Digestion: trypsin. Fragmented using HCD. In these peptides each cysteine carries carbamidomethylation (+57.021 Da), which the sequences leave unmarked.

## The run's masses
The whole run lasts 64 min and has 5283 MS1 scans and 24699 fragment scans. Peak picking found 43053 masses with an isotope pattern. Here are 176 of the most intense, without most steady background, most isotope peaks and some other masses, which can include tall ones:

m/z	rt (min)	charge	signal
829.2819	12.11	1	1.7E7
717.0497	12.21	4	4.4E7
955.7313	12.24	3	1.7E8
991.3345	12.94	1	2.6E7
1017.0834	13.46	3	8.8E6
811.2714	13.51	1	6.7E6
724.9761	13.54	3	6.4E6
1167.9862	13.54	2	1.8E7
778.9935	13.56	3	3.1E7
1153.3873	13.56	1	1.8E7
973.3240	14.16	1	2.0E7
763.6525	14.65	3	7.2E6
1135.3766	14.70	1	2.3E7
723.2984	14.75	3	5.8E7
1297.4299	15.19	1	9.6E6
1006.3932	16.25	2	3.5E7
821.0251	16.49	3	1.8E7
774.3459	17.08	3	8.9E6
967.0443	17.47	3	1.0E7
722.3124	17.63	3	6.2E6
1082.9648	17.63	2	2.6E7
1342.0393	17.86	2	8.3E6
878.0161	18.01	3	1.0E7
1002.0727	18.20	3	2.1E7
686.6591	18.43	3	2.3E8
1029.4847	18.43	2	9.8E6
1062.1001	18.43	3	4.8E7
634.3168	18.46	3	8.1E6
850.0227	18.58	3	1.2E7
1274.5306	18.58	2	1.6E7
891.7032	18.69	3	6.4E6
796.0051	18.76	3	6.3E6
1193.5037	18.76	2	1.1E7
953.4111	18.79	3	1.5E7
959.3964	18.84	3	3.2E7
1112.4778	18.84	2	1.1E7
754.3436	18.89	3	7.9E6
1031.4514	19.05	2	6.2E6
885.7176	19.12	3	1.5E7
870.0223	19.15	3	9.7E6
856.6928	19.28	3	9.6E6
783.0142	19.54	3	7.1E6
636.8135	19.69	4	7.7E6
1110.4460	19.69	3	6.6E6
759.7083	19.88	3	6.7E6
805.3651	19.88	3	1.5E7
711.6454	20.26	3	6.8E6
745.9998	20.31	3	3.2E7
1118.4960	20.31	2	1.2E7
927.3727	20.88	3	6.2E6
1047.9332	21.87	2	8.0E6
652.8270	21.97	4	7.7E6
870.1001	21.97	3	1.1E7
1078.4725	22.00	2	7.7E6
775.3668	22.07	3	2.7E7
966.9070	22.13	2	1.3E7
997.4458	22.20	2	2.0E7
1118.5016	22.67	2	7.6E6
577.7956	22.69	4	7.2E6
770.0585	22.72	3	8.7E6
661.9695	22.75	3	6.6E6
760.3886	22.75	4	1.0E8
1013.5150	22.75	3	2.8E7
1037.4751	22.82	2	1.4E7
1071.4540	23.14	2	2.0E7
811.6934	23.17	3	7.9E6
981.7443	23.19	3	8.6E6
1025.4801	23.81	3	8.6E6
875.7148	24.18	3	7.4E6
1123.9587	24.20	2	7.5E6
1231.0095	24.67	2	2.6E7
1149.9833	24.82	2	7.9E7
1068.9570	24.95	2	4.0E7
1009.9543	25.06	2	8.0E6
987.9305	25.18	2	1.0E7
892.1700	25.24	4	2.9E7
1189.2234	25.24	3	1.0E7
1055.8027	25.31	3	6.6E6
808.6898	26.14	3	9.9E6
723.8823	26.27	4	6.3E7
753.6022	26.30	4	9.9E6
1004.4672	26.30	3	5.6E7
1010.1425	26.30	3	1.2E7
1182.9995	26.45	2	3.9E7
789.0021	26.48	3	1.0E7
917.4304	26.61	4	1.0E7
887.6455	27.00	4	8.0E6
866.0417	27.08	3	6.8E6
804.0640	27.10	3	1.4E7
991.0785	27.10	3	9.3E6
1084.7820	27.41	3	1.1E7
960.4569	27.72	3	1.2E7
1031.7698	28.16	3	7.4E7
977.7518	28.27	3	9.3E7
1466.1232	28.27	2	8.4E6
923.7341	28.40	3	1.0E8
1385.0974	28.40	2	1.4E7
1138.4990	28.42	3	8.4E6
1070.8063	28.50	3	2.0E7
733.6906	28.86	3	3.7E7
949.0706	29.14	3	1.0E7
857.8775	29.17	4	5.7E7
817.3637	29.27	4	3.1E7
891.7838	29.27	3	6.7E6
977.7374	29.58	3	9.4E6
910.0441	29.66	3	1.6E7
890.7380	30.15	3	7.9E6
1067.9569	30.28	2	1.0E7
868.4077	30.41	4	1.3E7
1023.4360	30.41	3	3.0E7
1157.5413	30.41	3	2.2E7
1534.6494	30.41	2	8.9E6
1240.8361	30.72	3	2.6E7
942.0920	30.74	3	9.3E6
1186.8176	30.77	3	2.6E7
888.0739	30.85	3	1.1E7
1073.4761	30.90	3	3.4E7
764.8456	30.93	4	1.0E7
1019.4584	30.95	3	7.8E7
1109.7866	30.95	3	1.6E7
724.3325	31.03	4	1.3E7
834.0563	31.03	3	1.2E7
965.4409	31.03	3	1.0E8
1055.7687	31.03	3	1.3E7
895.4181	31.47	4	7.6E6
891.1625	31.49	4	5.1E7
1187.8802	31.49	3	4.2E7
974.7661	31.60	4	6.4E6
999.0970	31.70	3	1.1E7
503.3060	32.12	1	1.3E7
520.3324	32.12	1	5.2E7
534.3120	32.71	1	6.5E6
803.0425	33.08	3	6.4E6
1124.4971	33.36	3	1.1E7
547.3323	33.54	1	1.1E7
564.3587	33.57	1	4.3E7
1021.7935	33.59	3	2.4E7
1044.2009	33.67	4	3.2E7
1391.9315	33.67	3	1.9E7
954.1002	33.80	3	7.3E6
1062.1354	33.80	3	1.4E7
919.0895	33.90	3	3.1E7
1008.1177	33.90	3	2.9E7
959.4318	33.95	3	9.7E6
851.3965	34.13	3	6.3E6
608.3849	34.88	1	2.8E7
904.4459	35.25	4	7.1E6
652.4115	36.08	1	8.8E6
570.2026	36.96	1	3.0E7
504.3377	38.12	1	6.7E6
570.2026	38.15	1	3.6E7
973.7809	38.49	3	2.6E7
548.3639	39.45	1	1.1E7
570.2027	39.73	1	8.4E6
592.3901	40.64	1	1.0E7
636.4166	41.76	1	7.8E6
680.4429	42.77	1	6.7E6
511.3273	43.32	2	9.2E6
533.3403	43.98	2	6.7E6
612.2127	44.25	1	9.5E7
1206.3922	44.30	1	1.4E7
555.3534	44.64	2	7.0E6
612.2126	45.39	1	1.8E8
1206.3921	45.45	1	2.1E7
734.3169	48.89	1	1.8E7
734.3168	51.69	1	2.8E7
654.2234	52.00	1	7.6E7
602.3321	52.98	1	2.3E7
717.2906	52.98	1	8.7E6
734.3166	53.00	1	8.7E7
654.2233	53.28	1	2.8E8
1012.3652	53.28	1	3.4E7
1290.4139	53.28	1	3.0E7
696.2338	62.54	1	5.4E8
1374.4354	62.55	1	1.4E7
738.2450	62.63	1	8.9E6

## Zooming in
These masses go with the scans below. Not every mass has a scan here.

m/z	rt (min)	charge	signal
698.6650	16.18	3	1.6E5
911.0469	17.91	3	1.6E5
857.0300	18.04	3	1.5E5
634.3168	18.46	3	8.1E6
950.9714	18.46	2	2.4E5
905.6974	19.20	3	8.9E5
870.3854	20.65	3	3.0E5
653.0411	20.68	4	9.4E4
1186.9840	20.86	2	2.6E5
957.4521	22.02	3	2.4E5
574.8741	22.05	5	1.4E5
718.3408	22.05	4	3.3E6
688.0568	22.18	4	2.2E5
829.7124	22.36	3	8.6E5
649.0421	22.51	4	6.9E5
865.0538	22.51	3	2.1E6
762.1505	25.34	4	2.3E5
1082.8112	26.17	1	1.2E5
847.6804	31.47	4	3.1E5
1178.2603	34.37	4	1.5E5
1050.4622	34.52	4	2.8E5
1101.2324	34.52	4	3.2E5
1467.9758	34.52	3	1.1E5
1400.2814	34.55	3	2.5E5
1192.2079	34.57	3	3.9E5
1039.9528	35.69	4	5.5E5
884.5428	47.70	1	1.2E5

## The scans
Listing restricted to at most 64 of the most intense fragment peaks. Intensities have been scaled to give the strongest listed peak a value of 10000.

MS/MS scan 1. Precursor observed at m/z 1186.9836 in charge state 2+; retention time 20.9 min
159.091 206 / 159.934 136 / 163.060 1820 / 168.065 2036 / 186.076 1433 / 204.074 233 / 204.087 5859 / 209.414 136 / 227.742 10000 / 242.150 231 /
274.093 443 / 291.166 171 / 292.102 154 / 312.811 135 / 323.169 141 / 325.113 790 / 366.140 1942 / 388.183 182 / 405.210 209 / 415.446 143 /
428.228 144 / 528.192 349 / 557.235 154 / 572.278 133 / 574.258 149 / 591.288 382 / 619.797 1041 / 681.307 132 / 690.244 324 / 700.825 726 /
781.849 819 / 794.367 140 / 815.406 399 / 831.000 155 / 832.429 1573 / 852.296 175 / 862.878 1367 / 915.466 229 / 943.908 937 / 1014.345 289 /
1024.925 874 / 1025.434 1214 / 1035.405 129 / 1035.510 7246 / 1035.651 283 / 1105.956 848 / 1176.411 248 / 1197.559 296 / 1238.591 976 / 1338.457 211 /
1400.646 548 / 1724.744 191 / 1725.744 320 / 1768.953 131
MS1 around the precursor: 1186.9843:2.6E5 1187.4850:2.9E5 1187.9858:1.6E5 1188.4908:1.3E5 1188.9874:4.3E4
Fragment assignments:
- 159.091: W immonium
- 168.065: oxonium HexNAc-2H2O
- 186.076: oxonium HexNAc-H2O
- 204.087: oxonium HexNAc
- 242.150: b2
- 291.166: y3
- 366.140: oxonium HexHexNAc
- 388.183: y4-NH3
- 405.210: y4
- 428.228: b3
- 528.192: oxonium Hex2HexNAc
- 574.258: y5-NH3
- 591.288: y5
- 619.797: Y2++
- 700.825: Y3++
- 781.849: Y4++
- 832.429: Y0
- 862.878: Y5++
- 1035.510: Y1
- 1238.591: Y2
- 1400.646: Y3
- 1724.744: Y5
- 1725.744: Y5 iso1
Peptide matches:
  LQWNGSK carrying about 1541 Da of N-glycan of unsettled composition: highly likely, 90%

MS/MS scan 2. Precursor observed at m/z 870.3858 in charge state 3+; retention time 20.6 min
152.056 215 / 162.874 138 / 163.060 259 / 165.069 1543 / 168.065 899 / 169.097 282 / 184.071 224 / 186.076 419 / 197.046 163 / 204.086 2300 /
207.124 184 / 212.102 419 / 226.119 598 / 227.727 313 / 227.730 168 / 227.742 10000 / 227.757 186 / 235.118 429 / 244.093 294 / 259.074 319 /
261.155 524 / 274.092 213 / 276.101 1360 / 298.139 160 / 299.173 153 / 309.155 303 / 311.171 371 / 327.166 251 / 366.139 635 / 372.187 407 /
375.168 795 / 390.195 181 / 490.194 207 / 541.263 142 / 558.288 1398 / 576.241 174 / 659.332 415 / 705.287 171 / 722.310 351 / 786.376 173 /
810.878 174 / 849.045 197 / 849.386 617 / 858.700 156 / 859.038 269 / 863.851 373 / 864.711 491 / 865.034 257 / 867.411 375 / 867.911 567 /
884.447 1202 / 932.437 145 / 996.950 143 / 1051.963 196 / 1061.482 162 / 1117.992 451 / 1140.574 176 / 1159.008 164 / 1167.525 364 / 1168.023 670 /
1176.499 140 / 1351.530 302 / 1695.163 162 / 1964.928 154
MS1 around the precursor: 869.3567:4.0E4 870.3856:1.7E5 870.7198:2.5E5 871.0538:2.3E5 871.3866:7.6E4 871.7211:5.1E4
Fragment assignments:
- 212.102: b2-CH4SO
- 259.074: b2-NH3
- 261.155: y2
- 276.101: b2
- 298.139: int(PAE)
- 309.155: int(PQT-H2O)
- 311.171: b3-CH4SO
- 327.166: int(PQT)
- 372.187: y3-H2O
- 375.168: b3
- 390.195: y3
- 490.194: b4
- 541.263: y5-NH3
- 558.288: y5
- 659.332: y6
- 722.310: int(PHTEEQ)
- 849.045: parent-CH4SO+++
- 864.711: parent-NH3+++
- 867.411: y15++
- 867.911: y15++ iso1
- 884.447: y8
- 1051.963: y18-NH3++
- 1117.992: y19++
- 1140.574: y10
- 1159.008: y20-NH3++
- 1167.525: y20++
- 1168.023: y20++ iso1
Peptide matches:
  M[+15.9949]QVDQEEPHTEEQQPQTPAENK: highly likely, 90%

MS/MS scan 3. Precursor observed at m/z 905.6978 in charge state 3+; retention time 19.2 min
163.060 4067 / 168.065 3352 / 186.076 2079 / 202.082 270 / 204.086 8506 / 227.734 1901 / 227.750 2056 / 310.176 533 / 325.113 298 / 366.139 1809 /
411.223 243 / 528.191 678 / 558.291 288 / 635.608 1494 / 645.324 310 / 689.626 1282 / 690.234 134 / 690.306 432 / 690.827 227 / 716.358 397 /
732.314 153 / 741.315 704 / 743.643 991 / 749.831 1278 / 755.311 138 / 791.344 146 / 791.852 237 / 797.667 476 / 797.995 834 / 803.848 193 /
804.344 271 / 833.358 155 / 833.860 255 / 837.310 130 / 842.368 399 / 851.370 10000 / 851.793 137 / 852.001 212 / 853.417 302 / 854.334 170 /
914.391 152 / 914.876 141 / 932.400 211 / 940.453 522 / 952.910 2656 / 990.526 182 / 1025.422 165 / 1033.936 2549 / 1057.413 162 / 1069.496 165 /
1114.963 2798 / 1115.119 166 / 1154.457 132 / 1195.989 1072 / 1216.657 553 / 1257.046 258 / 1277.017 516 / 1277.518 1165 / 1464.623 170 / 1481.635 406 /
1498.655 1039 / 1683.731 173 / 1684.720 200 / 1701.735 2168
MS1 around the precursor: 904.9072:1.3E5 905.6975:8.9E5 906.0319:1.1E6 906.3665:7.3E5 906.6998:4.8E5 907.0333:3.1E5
Fragment assignments:
- 168.065: oxonium HexNAc-2H2O
- 186.076: oxonium HexNAc-H2O
- 202.082: b2
- 204.086: oxonium HexNAc
- 310.176: y2
- 366.139: oxonium HexHexNAc
- 411.223: y3
- 528.191: oxonium Hex2HexNAc
- 558.291: y4
- 635.608: Y2+++
- 645.324: y5
- 689.626: Y3+++
- 716.358: y6
- 743.643: Y4+++
- 749.831: Y0++
- 797.667: Y5+++
- 797.995: Y5+++ iso1
- 837.310: b8-NH3
- 851.370: Y1++
- 853.417: y7
- 854.334: b8
- 940.453: y8
- 952.910: Y2++
- 1033.936: Y3++
- 1069.496: y9
- 1114.963: Y4++
- 1195.989: Y5++
- 1498.655: Y0
- 1701.735: Y1
Peptide matches:
  SNNN[+1216.4229]ESHASFTYK: highly likely, 90%

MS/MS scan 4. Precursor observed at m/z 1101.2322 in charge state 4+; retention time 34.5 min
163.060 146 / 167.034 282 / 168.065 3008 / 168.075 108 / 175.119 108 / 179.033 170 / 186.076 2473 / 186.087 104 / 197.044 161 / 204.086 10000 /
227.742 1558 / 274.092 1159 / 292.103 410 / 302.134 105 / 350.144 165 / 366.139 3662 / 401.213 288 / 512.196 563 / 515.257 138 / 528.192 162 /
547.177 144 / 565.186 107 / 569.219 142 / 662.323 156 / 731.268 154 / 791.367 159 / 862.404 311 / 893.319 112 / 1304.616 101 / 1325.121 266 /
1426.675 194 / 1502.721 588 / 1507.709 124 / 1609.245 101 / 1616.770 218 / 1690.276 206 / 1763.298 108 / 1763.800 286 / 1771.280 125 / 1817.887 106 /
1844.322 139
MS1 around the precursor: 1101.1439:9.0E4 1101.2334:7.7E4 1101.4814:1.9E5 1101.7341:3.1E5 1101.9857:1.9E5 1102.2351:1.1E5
Fragment assignments:
- 168.065: oxonium HexNAc-2H2O
- 175.119: y1
- 186.076: oxonium HexNAc-H2O
- 204.086: oxonium HexNAc
- 302.134: b3
- 366.139: oxonium HexHexNAc
- 401.213: y3
- 512.196: oxonium HexHexNAcFuc
- 515.257: y4
- 528.192: oxonium Hex2HexNAc
- 662.323: y5
- 791.367: y6
- 862.404: y7
- 1304.616: y11
- 1325.121: Y1++
- 1426.675: Y2++
- 1502.721: y13
- 1507.709: Y3++
- 1616.770: y14
Peptide matches:
  SDVLNTSLNPTSQQVAEFNPER, glycosylated (about 1956 Da of glycan, composition uncertain): highly likely, 90%

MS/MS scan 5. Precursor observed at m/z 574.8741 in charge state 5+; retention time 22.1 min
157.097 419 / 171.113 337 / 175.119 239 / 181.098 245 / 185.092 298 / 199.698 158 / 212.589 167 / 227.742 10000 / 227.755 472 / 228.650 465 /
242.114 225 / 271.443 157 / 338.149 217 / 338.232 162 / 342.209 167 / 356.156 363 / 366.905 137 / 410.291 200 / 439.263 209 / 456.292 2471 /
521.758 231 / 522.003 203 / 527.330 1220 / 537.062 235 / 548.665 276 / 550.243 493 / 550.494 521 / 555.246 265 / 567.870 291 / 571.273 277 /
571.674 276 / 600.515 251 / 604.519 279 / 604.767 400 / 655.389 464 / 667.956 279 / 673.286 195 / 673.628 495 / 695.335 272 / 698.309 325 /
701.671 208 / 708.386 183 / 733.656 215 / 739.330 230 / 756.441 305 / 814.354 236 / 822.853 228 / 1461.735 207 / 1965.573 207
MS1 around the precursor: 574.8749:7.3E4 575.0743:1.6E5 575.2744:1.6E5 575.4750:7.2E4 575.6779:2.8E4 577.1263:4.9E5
Fragment assignments:
- 175.119: y1
- 228.650: y4++
- 242.114: int(GPS)
- 338.149: b5-H2O
- 342.209: y3-NH3
- 356.156: b5
- 439.263: y4-NH3
- 456.292: y4
- 527.330: y5
- 571.273: parent-H2O^5
- 655.389: y6
- 673.286: b24+++
- 698.309: b9
- 739.330: b26+++
- 756.441: y7
Peptide matches:
  GGGPSPTSGAPSPSHHSSSGGSSGPTQAPALR: highly likely, 90%

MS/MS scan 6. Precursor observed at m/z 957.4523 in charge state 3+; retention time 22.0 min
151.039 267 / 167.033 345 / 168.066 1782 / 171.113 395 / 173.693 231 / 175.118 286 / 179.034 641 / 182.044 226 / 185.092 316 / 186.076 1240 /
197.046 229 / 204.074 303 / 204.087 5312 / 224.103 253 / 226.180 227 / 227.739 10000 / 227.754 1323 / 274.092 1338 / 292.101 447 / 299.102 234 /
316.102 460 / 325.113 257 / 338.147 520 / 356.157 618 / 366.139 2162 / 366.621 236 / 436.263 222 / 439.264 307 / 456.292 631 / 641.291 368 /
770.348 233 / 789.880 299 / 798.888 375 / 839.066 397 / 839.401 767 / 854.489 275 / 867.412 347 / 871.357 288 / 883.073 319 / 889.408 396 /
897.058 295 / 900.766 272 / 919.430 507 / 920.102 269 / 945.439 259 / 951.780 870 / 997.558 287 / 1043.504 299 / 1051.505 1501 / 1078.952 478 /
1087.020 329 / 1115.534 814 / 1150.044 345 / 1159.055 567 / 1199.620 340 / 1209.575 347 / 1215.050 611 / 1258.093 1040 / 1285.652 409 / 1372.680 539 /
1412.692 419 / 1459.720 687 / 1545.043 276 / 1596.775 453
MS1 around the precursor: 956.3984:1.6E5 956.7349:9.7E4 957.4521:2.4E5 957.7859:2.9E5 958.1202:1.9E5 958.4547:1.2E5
Same neutral mass as scan 5, in a different charge state and at about the same time. Recurring here: scan 5's b5, y1 and y4.
Fragment assignments:
- 175.118: y1
- 338.147: b5-H2O
- 356.157: b5
- 439.264: y4-NH3
- 456.292: y4
- 641.291: b8
- 789.880: y17-H2O++
- 798.888: y17++
- 867.412: y18++
- 951.780: parent-NH3+++
- 997.558: y10
- 1051.505: y22++
- 1087.020: y23++
- 1115.534: y24++
- 1150.044: y25-H2O++
- 1159.055: y25++
- 1209.575: y26++
- 1258.093: y27++
- 1285.652: y14
- 1372.680: y15
- 1459.720: y16
- 1596.775: y17
Peptide matches:
  GGGPSPTSGAPSPSHHSSSGGSSGPTQAPALR: highly likely, 90%

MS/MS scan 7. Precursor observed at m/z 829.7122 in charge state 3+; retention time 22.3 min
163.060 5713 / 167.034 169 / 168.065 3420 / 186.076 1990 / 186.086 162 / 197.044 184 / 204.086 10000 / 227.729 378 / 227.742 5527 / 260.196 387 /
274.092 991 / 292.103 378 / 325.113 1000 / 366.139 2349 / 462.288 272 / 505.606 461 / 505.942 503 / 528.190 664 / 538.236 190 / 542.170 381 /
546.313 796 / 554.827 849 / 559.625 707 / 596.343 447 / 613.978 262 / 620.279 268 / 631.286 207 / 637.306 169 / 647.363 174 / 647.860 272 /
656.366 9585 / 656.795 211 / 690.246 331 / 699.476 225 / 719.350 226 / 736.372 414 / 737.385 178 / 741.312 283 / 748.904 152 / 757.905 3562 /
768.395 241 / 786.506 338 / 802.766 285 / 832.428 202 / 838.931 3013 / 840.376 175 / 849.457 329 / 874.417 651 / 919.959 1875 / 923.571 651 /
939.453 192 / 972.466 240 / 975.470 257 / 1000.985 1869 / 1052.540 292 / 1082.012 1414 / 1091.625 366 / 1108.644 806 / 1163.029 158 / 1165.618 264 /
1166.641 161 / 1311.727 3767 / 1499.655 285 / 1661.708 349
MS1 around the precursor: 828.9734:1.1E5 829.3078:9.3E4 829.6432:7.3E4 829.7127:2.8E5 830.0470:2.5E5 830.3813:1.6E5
Fragment assignments:
- 168.065: oxonium HexNAc-2H2O
- 186.076: oxonium HexNAc-H2O
- 186.086: b2
- 204.086: oxonium HexNAc
- 260.196: y2
- 366.139: oxonium HexHexNAc
- 462.288: y9++
- 505.606: Y2+++
- 505.942: Y2+++ iso1
- 528.190: oxonium Hex2HexNAc
- 538.236: b6
- 554.827: Y0++
- 559.625: Y3+++
- 620.279: b7-NH3
- 637.306: b7
- 656.366: Y1++
- 699.476: y7
- 719.350: b8-NH3
- 736.372: b8
- 757.905: Y2++
- 786.506: y8
- 832.428: b9-NH3
- 838.931: Y3++
- 849.457: b9
- 919.959: Y4++
- 923.571: y9
- 1000.985: Y5++
- 1108.644: Y0
- 1311.727: Y1
Peptide matches:
  ANHSGAVVLLK with an N-glycan of about 1378 Da, composition not settled: highly likely, 90%

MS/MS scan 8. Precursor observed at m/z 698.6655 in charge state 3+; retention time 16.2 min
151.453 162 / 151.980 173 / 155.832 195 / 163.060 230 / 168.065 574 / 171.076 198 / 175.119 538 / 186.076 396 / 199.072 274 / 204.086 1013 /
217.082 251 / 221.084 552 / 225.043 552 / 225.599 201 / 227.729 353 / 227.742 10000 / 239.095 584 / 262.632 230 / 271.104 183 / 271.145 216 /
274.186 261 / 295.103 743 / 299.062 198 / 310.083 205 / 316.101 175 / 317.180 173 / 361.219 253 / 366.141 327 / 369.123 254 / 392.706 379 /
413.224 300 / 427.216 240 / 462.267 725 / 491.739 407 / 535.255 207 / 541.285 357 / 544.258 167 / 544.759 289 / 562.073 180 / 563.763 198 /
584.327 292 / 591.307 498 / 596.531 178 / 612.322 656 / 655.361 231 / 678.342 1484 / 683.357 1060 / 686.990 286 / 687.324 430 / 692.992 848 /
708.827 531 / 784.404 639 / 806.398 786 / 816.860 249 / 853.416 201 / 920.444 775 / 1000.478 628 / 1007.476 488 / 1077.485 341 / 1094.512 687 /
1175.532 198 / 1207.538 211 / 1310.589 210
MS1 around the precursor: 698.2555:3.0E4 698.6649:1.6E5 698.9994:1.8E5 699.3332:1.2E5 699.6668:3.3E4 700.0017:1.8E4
Fragment assignments:
- 175.119: y1
- 199.072: int(SE-H2O)
- 217.082: int(SE)
- 262.632: b4-NH3++
- 271.145: b4++
- 274.186: y2
- 361.219: y3
- 392.706: b7++
- 413.224: b3
- 427.216: b8-H2O++
- 462.267: y4
- 491.739: b9-H2O++
- 535.255: b10-H2O++
- 541.285: b4
- 544.258: b10++
- 584.327: a5
- 591.307: y5
- 612.322: b5
- 655.361: a6
- 678.342: y6
- 683.357: b6
- 692.992: parent-NH3+++
- 708.827: b13++
- 784.404: b7
- 806.398: y7
- 816.860: b15++
- 853.416: b8-H2O
- 920.444: y8
- 1000.478: b9
- 1007.476: y9
- 1077.485: y10-NH3
- 1094.512: y10
- 1310.589: y12
Peptide matches:
  RQQQAATSESSNQSETSVR: almost certain, 99%

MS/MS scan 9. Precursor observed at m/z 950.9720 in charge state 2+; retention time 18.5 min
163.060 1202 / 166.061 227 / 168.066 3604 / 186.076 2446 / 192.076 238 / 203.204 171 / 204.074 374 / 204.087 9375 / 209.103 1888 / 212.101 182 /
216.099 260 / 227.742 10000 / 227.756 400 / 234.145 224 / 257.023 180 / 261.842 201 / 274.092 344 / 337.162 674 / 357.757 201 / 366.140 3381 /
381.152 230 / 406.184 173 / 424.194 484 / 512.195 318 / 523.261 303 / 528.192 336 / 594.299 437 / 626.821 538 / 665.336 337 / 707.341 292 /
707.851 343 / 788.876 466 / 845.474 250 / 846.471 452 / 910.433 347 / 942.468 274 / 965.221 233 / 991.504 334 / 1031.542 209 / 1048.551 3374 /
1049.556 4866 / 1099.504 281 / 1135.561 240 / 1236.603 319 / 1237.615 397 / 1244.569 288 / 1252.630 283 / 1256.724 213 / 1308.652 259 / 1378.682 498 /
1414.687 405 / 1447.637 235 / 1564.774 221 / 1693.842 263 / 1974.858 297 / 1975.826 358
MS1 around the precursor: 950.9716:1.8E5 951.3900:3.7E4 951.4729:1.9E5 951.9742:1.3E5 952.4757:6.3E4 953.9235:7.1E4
Fragment assignments:
- 209.103: b2
- 234.145: y2
- 337.162: b3
- 406.184: b4-H2O
- 424.194: b4
- 523.261: b5
- 594.299: b6
- 665.336: b7
- 910.433: b10
- 942.468: parent-NH3++
- 991.504: y10
- 1135.561: y12
- 1236.603: y13
- 1237.615: y13 iso1
- 1378.682: y15
- 1564.774: y17
Peptide matches:
  AHQSVAATGSPSSTQSAVSK: highly likely, 90%

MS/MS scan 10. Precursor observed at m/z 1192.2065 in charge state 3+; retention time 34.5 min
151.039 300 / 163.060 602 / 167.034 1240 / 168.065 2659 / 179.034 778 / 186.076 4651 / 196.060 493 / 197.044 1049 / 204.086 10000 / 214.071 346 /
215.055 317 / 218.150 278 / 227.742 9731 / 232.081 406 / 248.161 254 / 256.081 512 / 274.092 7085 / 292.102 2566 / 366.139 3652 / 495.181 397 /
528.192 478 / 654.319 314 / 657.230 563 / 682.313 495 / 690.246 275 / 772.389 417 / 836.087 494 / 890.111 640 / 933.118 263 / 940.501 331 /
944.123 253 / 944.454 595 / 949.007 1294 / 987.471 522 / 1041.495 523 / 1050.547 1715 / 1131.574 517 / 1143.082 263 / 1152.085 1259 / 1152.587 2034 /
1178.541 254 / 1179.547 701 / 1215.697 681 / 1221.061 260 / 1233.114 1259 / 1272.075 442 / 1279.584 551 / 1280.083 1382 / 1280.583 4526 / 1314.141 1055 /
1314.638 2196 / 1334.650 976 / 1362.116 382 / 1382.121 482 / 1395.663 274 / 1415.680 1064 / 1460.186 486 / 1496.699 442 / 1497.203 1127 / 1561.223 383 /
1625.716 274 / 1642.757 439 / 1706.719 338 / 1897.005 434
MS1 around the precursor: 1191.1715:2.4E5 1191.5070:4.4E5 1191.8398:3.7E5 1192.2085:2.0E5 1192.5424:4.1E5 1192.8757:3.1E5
Fragment assignments: none
Peptide matches: no confident match

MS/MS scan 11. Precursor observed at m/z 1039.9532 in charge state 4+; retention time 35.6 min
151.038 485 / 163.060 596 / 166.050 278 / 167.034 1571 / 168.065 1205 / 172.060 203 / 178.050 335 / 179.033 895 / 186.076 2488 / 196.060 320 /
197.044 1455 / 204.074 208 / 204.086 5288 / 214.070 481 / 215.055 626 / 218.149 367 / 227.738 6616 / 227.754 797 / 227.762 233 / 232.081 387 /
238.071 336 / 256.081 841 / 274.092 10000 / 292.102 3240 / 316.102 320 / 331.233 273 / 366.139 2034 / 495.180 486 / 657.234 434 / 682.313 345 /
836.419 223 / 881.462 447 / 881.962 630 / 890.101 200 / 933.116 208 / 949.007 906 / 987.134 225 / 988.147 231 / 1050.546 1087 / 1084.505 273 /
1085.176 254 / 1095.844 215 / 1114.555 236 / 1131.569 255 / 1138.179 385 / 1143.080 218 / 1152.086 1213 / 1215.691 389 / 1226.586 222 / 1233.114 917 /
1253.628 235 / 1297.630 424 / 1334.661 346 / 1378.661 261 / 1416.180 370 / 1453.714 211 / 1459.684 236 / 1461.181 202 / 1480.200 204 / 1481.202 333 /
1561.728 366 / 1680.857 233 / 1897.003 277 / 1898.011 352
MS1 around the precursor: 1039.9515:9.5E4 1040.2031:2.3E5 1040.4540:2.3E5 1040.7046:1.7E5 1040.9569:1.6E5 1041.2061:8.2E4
Fragment assignments: none
Peptide matches: unidentified

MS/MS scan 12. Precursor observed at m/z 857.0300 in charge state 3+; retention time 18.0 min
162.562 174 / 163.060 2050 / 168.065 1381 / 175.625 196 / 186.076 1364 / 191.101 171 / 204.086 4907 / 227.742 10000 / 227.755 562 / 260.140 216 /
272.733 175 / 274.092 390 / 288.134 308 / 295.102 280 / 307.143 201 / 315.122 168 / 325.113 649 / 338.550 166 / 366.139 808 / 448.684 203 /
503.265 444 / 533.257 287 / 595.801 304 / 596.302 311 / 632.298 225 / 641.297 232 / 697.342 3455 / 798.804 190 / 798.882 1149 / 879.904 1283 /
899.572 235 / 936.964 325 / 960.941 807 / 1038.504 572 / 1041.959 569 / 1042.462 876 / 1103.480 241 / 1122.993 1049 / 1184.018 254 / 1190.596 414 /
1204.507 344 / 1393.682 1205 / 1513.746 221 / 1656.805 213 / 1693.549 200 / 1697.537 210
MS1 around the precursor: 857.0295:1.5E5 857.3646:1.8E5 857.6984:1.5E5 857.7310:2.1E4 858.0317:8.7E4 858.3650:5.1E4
Fragment assignments:
- 168.065: oxonium HexNAc-2H2O
- 186.076: oxonium HexNAc-H2O
- 204.086: oxonium HexNAc
- 260.140: a2
- 288.134: b2
- 307.143: y2
- 366.139: oxonium HexHexNAc
- 503.265: y4
- 595.801: Y0++
- 596.302: Y0++ iso1
- 697.342: Y1++
- 798.882: Y2++
- 879.904: Y3++
- 960.941: Y4++
- 1041.959: Y5++
- 1042.462: Y5++ iso1
- 1190.596: Y0
- 1393.682: Y1
Peptide matches:
  TWN[+1378.4757]GTKPVCK: highly likely, 90%

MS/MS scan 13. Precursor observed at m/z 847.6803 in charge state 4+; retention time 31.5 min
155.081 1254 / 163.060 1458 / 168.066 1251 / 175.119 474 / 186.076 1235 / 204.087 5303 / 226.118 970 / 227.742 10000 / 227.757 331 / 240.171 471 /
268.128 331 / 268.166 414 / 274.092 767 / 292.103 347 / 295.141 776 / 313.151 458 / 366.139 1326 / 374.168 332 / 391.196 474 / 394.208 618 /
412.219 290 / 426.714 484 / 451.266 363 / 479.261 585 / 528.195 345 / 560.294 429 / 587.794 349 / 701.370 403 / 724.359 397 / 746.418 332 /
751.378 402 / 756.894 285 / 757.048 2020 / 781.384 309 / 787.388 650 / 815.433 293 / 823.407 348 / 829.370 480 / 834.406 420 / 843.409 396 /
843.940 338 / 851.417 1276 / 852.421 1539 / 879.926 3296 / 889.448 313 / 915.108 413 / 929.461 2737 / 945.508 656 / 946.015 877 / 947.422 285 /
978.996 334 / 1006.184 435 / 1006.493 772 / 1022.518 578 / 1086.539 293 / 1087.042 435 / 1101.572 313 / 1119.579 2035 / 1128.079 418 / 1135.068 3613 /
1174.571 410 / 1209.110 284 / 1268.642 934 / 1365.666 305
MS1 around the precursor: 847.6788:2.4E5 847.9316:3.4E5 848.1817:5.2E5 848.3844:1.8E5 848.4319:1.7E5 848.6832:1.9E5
Fragment assignments:
- 175.119: y1
- 226.118: int(GAP)
- 268.166: int(PGI)
- 313.151: int(PGAS)
- 374.168: b4
- 412.219: int(PGASV)
- 479.261: int(PPGVGA)
- 587.794: y12++
- 701.370: y7
- 724.359: b8
- 757.048: y25+++
- 781.384: b9
- 787.388: y16++
- 834.406: b10-H2O
- 851.417: y18++
- 852.421: b10
- 879.926: y19++
- 889.448: y9
- 929.461: y20++
- 978.996: y21++
- 1006.493: b12
- 1022.518: y22++
- 1086.539: y24++
- 1087.042: y24++ iso1
- 1101.572: b13-H2O
- 1119.579: b13
- 1135.068: y25++
- 1174.571: y12
- 1268.642: y28++
Peptide matches:
  QSGTPPGVGAPGIPGASVVGGAGGREPSTTSGGGQLNR: highly likely, 90%

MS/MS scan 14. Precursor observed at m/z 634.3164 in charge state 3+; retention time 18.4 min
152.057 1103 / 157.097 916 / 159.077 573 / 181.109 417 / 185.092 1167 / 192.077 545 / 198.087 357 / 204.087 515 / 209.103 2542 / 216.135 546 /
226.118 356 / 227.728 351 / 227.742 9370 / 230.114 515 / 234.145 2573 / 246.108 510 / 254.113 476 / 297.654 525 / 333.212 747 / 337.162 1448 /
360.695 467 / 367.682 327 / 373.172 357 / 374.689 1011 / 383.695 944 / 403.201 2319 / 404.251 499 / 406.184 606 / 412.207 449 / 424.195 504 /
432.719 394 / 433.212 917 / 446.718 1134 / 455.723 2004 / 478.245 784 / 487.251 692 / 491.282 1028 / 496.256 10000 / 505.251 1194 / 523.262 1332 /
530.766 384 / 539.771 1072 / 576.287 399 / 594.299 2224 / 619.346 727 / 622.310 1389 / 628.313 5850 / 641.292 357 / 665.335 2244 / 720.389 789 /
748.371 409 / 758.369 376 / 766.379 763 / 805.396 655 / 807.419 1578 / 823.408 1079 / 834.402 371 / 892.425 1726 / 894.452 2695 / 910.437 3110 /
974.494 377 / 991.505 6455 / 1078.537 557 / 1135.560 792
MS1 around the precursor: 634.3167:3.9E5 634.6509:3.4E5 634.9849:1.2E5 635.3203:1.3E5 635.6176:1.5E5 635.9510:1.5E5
The same neutral mass as scan 9, at another charge and at about the same time. The peaks in common include that scan's b4, b5, b6, b7, b10, y2, y10 and y12.
Fragment assignments:
- 157.097: int(SP-CO)
- 159.077: int(TG)
- 181.109: a2
- 185.092: int(SP)
- 204.087: b4-NH3++
- 209.103: b2
- 216.135: y2-H2O
- 230.114: int(TQ)
- 234.145: y2
- 246.108: int(TGS)
- 297.654: b6++
- 333.212: y3
- 337.162: b3
- 360.695: y7++
- 373.172: int(PSST)
- 374.689: b8-H2O++
- 383.695: b8++
- 403.201: b9-H2O++
- 404.251: y4
- 406.184: b4-H2O
- 412.207: b9++
- 424.195: b4
- 446.718: b10-H2O++
- 455.723: b10++
- 487.251: y10-H2O++
- 491.282: y5
- 496.256: y10++
- 505.251: b5-H2O
- 523.262: b5
- 530.766: y11-H2O++
- 539.771: y11++
- 576.287: b6-H2O
- 594.299: b6
- 619.346: y6
- 628.313: parent-H2O+++
- 665.335: b7
- 720.389: y7
- 748.371: b8-H2O
- 766.379: b8
- 805.396: b9-H2O
- 807.419: y8
- 823.408: b9
- 834.402: b18++
- 892.425: b10-H2O
- 894.452: y9
- 910.437: b10
- 991.505: y10
- 1078.537: y11
- 1135.560: y12
Peptide matches:
  AHQSVAATGSPSSTQSAVSK: almost certain, 99%

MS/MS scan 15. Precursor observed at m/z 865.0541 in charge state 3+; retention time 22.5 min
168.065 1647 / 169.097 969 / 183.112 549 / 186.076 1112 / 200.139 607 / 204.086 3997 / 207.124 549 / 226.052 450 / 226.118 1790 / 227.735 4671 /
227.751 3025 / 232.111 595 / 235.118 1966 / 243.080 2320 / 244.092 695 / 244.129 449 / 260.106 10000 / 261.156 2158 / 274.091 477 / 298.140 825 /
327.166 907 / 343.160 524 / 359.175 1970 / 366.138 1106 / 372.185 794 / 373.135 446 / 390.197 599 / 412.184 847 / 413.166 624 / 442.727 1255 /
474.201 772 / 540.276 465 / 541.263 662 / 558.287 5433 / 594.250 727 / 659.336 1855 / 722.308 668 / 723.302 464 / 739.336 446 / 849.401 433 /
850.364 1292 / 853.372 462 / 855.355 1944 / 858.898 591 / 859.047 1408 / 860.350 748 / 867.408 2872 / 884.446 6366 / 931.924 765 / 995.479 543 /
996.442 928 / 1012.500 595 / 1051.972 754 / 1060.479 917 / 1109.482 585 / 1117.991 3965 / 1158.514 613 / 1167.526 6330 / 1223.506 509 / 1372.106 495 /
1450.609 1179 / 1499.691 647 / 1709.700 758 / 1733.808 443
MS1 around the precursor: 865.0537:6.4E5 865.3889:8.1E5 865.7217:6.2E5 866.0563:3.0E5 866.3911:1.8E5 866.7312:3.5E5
Against scan 2, this peptide measures about 16.00 Da lighter. Shared peaks include scan 2's y2, y3, y5, y6, y8, y15++, y19++ and y20++. Moved by the same mass: that scan's b2 to 260.106, b3 to 359.175, b4 to 474.201.
Fragment assignments:
- 169.097: int(PA)
- 207.124: int(PH-CO)
- 226.118: int(QP)
- 232.111: a2
- 235.118: int(PH)
- 243.080: b2-NH3
- 244.092: int(DQ)
- 244.129: y2-NH3
- 260.106: b2
- 261.156: y2
- 298.140: int(PAE)
- 327.166: int(PQT)
- 343.160: int(QVD)
- 359.175: b3
- 372.185: y3-H2O
- 373.135: int(DQE)
- 390.197: y3
- 412.184: int(PAEN)
- 442.727: y8++
- 474.201: b4
- 540.276: y5-H2O
- 541.263: y5-NH3
- 558.287: y5
- 594.250: int(PHTEE)
- 659.336: y6
- 722.308: int(PHTEEQ)
- 855.355: b14++
- 858.898: y15-NH3++
- 859.047: parent-H2O+++
- 860.350: b7
- 867.408: y15++
- 884.446: y8
- 931.924: y16++
- 995.479: y9-NH3
- 996.442: y17++
- 1012.500: y9
- 1051.972: y18-NH3++
- 1060.479: y18++
- 1109.482: y19-NH3++
- 1117.991: y19++
- 1158.514: y20-H2O++
- 1167.526: y20++
- 1499.691: y13
- 1709.700: b14
- 1733.808: y15
Peptide matches:
  MQVDQEEPHTEEQQPQTPAENK: almost certain, 99%

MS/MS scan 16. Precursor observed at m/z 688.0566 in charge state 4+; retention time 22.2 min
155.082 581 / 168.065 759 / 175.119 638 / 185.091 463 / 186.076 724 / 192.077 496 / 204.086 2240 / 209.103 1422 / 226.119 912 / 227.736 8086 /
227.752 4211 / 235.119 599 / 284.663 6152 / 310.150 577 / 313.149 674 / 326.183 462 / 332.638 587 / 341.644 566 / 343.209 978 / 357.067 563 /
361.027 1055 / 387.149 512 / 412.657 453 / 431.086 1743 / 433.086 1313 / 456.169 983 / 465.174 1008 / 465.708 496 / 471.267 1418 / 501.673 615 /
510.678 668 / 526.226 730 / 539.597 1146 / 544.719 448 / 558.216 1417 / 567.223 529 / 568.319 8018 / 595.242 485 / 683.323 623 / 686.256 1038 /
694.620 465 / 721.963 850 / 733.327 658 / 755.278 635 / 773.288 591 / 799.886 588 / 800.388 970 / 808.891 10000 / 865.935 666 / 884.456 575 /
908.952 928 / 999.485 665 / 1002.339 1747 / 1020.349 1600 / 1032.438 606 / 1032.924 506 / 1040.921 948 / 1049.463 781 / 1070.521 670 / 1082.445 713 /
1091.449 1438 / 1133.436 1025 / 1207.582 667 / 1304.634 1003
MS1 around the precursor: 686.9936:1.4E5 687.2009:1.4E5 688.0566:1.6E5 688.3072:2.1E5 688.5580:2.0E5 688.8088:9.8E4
Fragment assignments:
- 155.082: int(PG)
- 175.119: y1
- 185.091: int(SP)
- 209.103: b2
- 226.119: int(PQ)
- 235.119: int(PH)
- 284.663: y6++
- 310.150: b3
- 313.149: int(PQS)
- 326.183: y3-NH3
- 343.209: y3
- 387.149: b7++
- 471.267: y5
- 501.673: b9-H2O++
- 510.678: b9++
- 526.226: b5
- 539.597: y16+++
- 558.216: b10-H2O++
- 567.223: b10++
- 568.319: y6
- 686.256: b6
- 755.278: b7-H2O
- 773.288: b7
- 799.886: y16-H2O++
- 800.388: y16-H2O++ iso1
- 808.891: y16++
- 884.456: y9
- 908.952: y18++
- 999.485: y10
- 1002.339: b9-H2O
- 1020.349: b9
- 1040.921: b19++
- 1070.521: y11
- 1082.445: b20-H2O++
- 1091.449: b20++
- 1133.436: b10
- 1207.582: y12
- 1304.634: y13
Peptide matches:
  AHTESCSCSLPQSPHADNTTPGAPAR: almost certain, 99%

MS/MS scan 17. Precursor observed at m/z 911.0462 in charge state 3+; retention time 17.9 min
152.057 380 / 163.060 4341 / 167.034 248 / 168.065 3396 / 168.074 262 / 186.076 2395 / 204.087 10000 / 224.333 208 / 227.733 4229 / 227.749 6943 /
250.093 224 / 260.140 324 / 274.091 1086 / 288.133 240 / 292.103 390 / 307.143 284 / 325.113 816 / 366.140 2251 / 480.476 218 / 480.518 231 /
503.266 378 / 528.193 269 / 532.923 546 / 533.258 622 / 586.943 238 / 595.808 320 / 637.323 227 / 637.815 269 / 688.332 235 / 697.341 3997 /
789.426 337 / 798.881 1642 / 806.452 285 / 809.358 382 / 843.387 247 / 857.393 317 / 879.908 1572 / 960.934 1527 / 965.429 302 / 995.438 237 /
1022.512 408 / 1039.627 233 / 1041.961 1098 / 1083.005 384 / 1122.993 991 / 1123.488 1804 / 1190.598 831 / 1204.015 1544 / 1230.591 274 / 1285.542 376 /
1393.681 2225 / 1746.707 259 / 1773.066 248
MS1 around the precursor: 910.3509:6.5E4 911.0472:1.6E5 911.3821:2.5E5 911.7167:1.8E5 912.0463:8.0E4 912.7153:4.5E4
Fragment assignments:
- 168.065: oxonium HexNAc-2H2O
- 186.076: oxonium HexNAc-H2O
- 204.087: oxonium HexNAc
- 260.140: a2
- 288.133: b2
- 307.143: y2
- 366.140: oxonium HexHexNAc
- 503.266: y4
- 528.193: oxonium Hex2HexNAc
- 532.923: Y2+++
- 533.258: Y2+++ iso1
- 586.943: Y3+++
- 595.808: Y0++
- 688.332: b6
- 697.341: Y1++
- 789.426: y7
- 798.881: Y2++
- 879.908: Y3++
- 960.934: Y4++
- 1041.961: Y5++
- 1190.598: Y0
- 1393.681: Y1
Peptide matches:
  TWNGTKPVCK carrying about 1541 Da of N-glycan of unsettled composition: highly likely, 90%

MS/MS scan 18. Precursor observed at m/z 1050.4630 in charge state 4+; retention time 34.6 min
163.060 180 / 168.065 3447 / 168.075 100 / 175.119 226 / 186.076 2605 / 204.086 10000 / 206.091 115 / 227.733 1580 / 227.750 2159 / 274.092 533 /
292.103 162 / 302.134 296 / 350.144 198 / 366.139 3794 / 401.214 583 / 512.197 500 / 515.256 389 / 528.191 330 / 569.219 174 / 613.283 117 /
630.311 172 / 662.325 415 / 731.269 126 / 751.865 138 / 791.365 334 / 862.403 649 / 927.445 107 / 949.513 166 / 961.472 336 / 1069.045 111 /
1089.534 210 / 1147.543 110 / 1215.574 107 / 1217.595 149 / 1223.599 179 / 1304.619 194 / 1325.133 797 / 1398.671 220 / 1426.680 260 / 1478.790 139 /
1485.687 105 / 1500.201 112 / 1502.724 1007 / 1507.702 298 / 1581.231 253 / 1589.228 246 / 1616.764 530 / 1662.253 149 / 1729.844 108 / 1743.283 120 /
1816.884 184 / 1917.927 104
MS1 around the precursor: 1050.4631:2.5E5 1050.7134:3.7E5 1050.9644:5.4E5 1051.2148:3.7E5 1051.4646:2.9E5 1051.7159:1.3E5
Fragment assignments:
- 168.065: oxonium HexNAc-2H2O
- 175.119: y1
- 186.076: oxonium HexNAc-H2O
- 204.086: oxonium HexNAc
- 302.134: b3
- 366.139: oxonium HexHexNAc
- 401.214: y3
- 512.197: oxonium HexHexNAcFuc
- 515.256: y4
- 528.191: oxonium Hex2HexNAc
- 613.283: b6-NH3
- 630.311: b6
- 662.325: y5
- 751.865: y13++
- 791.365: y6
- 862.403: y7
- 927.445: b9-NH3
- 961.472: y8
- 1089.534: y9
- 1217.595: y10
- 1223.599: Y0++
- 1304.619: y11
- 1325.133: Y1++
- 1426.680: Y2++
- 1485.687: y13-NH3
- 1502.724: y13
- 1507.702: Y3++
- 1616.764: y14
- 1729.844: y15
- 1816.884: y16
- 1917.927: y17
Peptide matches:
  SDVLNTSLNPTSQQVAEFNPER, glycosylated (about 1753 Da of glycan, composition uncertain): highly likely, 90%

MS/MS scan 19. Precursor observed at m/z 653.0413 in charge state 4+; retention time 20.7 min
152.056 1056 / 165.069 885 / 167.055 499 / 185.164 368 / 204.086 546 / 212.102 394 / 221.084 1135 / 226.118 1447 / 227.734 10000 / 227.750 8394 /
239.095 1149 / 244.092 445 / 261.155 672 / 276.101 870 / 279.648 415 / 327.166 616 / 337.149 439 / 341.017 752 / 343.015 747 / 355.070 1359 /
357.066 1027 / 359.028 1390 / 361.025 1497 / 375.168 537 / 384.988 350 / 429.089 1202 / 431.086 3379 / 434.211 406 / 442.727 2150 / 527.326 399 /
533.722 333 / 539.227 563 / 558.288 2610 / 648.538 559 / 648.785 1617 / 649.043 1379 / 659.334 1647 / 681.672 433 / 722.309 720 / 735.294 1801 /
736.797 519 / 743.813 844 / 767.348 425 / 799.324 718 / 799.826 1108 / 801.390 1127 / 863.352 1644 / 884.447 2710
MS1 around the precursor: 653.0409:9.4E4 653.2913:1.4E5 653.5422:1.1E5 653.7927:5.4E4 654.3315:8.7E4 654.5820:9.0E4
Same neutral mass as scan 2, in a different charge state and at about the same time. Shared peaks include scan 2's b2, b3, y2, y5, y6 and y8.
Fragment assignments:
- 212.102: b2-CH4SO
- 261.155: y2
- 276.101: b2
- 279.648: y5++
- 327.166: int(PQT)
- 375.168: b3
- 434.211: y8-NH3++
- 442.727: y8++
- 558.288: y5
- 648.538: parent-H2O++++
- 648.785: parent-NH3++++
- 659.334: y6
- 722.309: int(PHTEEQ)
- 735.294: b12++
- 799.324: b13++
- 799.826: b13++ iso1
- 863.352: b14++
- 884.447: y8
Peptide matches:
  M[+15.9949]QVDQEEPHTEEQQPQTPAENK: highly likely, 90%

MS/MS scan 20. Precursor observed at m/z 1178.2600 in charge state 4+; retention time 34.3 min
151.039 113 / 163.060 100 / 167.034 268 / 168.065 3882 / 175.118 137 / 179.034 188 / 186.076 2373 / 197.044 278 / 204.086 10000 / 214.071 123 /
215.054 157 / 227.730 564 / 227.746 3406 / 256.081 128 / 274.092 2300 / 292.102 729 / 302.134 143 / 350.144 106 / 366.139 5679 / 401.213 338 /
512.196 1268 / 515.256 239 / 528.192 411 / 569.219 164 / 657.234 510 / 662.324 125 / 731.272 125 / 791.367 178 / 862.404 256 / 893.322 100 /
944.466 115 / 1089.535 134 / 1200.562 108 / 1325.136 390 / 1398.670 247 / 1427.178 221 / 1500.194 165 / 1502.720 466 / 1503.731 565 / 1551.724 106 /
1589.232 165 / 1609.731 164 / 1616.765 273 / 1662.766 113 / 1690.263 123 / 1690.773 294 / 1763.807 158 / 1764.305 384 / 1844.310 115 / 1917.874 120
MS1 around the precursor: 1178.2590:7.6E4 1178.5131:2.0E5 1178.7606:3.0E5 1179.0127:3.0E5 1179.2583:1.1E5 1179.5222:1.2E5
Fragment assignments: none
Peptide matches: none found

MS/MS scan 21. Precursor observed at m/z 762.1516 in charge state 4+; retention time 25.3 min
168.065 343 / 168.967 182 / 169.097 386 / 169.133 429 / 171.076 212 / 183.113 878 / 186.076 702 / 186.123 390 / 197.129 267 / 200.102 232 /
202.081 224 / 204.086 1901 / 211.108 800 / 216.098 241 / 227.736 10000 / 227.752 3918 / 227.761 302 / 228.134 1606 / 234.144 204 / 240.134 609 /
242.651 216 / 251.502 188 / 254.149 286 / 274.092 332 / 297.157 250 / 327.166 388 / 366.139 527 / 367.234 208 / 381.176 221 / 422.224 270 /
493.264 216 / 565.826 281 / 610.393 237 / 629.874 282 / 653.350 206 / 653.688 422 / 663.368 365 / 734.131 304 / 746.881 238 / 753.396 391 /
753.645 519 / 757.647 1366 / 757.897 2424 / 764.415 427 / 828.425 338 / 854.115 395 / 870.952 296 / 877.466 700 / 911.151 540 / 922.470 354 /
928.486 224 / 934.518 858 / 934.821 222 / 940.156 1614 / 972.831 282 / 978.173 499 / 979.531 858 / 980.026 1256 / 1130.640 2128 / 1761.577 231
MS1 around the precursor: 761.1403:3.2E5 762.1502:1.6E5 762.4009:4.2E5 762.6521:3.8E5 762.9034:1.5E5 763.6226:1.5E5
Fragment assignments:
- 211.108: b2-NH3
- 228.134: b2
- 234.144: y2
- 240.134: int(PAA)
- 254.149: int(PVG)
- 297.157: b3-H2O
- 327.166: int(PAAS)
- 367.234: int(PVGL)
- 422.224: y4
- 493.264: y5
- 565.826: y12++
- 629.874: y13++
- 653.350: y21+++
- 653.688: y21+++ iso1
- 663.368: y7
- 757.647: parent-H2O++++
- 757.897: parent-NH3++++
- 764.415: y8
- 877.466: y28+++
- 911.151: y29+++
- 934.518: y10
- 940.156: y30+++
- 978.173: y31+++
- 979.531: y21++
- 980.026: y21++ iso1
- 1130.640: y12
Peptide matches:
  LNSTAQNSSGKPAASSASQKPVGLTGLATSSK: highly likely, 90%

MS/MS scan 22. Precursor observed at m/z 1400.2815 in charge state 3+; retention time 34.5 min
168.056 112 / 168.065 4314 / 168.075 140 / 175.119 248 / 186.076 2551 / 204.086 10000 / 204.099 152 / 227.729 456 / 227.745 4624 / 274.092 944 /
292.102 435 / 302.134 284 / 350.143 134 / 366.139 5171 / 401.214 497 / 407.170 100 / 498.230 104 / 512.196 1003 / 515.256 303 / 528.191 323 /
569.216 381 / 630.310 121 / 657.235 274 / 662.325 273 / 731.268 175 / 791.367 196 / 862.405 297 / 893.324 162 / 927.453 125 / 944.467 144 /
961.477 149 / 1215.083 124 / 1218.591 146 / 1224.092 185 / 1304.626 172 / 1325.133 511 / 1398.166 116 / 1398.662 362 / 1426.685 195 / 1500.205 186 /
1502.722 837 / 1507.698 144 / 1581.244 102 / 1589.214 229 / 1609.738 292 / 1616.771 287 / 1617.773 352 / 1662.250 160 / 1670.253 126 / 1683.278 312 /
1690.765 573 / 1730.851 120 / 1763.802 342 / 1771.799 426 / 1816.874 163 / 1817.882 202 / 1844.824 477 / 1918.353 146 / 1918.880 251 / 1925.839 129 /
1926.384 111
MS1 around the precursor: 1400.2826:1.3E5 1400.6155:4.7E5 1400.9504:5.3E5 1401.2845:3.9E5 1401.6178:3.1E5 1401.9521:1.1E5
Fragment assignments:
- 168.065: oxonium HexNAc-2H2O
- 175.119: y1
- 186.076: oxonium HexNAc-H2O
- 204.086: oxonium HexNAc
- 302.134: b3
- 366.139: oxonium HexHexNAc
- 401.214: y3
- 498.230: y4-NH3
- 512.196: oxonium HexHexNAcFuc
- 515.256: y4
- 528.191: oxonium Hex2HexNAc
- 630.310: b6
- 662.325: y5
- 791.367: y6
- 862.405: y7
- 944.467: b9
- 961.477: y8
- 1304.626: y11
- 1325.133: Y1++
- 1398.166: Y1+Fuc++
- 1398.662: Y1+Fuc++ iso1
- 1426.685: Y2++
- 1502.722: y13
- 1507.698: Y3++
- 1616.771: y14
- 1617.773: y14 iso1
- 1816.874: y16
- 1817.882: y16 iso1
Peptide matches:
  SDVLNTSLNPTSQQVAEFNPER carrying about 1753 Da of N-glycan of unsettled composition: highly likely, 90%

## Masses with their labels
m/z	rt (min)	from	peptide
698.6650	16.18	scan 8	RQQQAATSESSNQSETSVR
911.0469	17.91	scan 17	TWNGTKPVCK, glycosylated (about 1541 Da of glycan, composition uncertain)
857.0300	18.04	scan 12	TWN[+1378.4757]GTKPVCK
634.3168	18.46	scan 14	AHQSVAATGSPSSTQSAVSK
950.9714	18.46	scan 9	AHQSVAATGSPSSTQSAVSK
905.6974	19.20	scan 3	SNNN[+1216.4229]ESHASFTYK
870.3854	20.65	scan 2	M[+15.9949]QVDQEEPHTEEQQPQTPAENK
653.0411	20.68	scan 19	M[+15.9949]QVDQEEPHTEEQQPQTPAENK
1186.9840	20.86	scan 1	LQWNGSK plus an N-glycan near 1541 Da; its composition is open
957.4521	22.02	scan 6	GGGPSPTSGAPSPSHHSSSGGSSGPTQAPALR
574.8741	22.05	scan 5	GGGPSPTSGAPSPSHHSSSGGSSGPTQAPALR
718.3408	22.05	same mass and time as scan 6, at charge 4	GGGPSPTSGAPSPSHHSSSGGSSGPTQAPALR
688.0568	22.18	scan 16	AHTESCSCSLPQSPHADNTTPGAPAR
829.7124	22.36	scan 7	ANHSGAVVLLK with an N-glycan of about 1378 Da, composition not settled
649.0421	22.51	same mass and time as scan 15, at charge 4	MQVDQEEPHTEEQQPQTPAENK
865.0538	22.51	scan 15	MQVDQEEPHTEEQQPQTPAENK
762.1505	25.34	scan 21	LNSTAQNSSGKPAASSASQKPVGLTGLATSSK
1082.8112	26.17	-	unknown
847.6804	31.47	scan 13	QSGTPPGVGAPGIPGASVVGGAGGREPSTTSGGGQLNR
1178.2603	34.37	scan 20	unknown
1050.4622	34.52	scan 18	SDVLNTSLNPTSQQVAEFNPER with an N-glycan of about 1753 Da, composition not settled
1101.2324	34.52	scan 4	SDVLNTSLNPTSQQVAEFNPER carrying about 1956 Da of N-glycan of unsettled composition
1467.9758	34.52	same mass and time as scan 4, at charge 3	SDVLNTSLNPTSQQVAEFNPER plus an N-glycan near 1956 Da; its composition is open
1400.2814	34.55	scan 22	SDVLNTSLNPTSQQVAEFNPER plus an N-glycan near 1753 Da; its composition is open
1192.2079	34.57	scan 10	unknown
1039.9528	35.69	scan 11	unknown
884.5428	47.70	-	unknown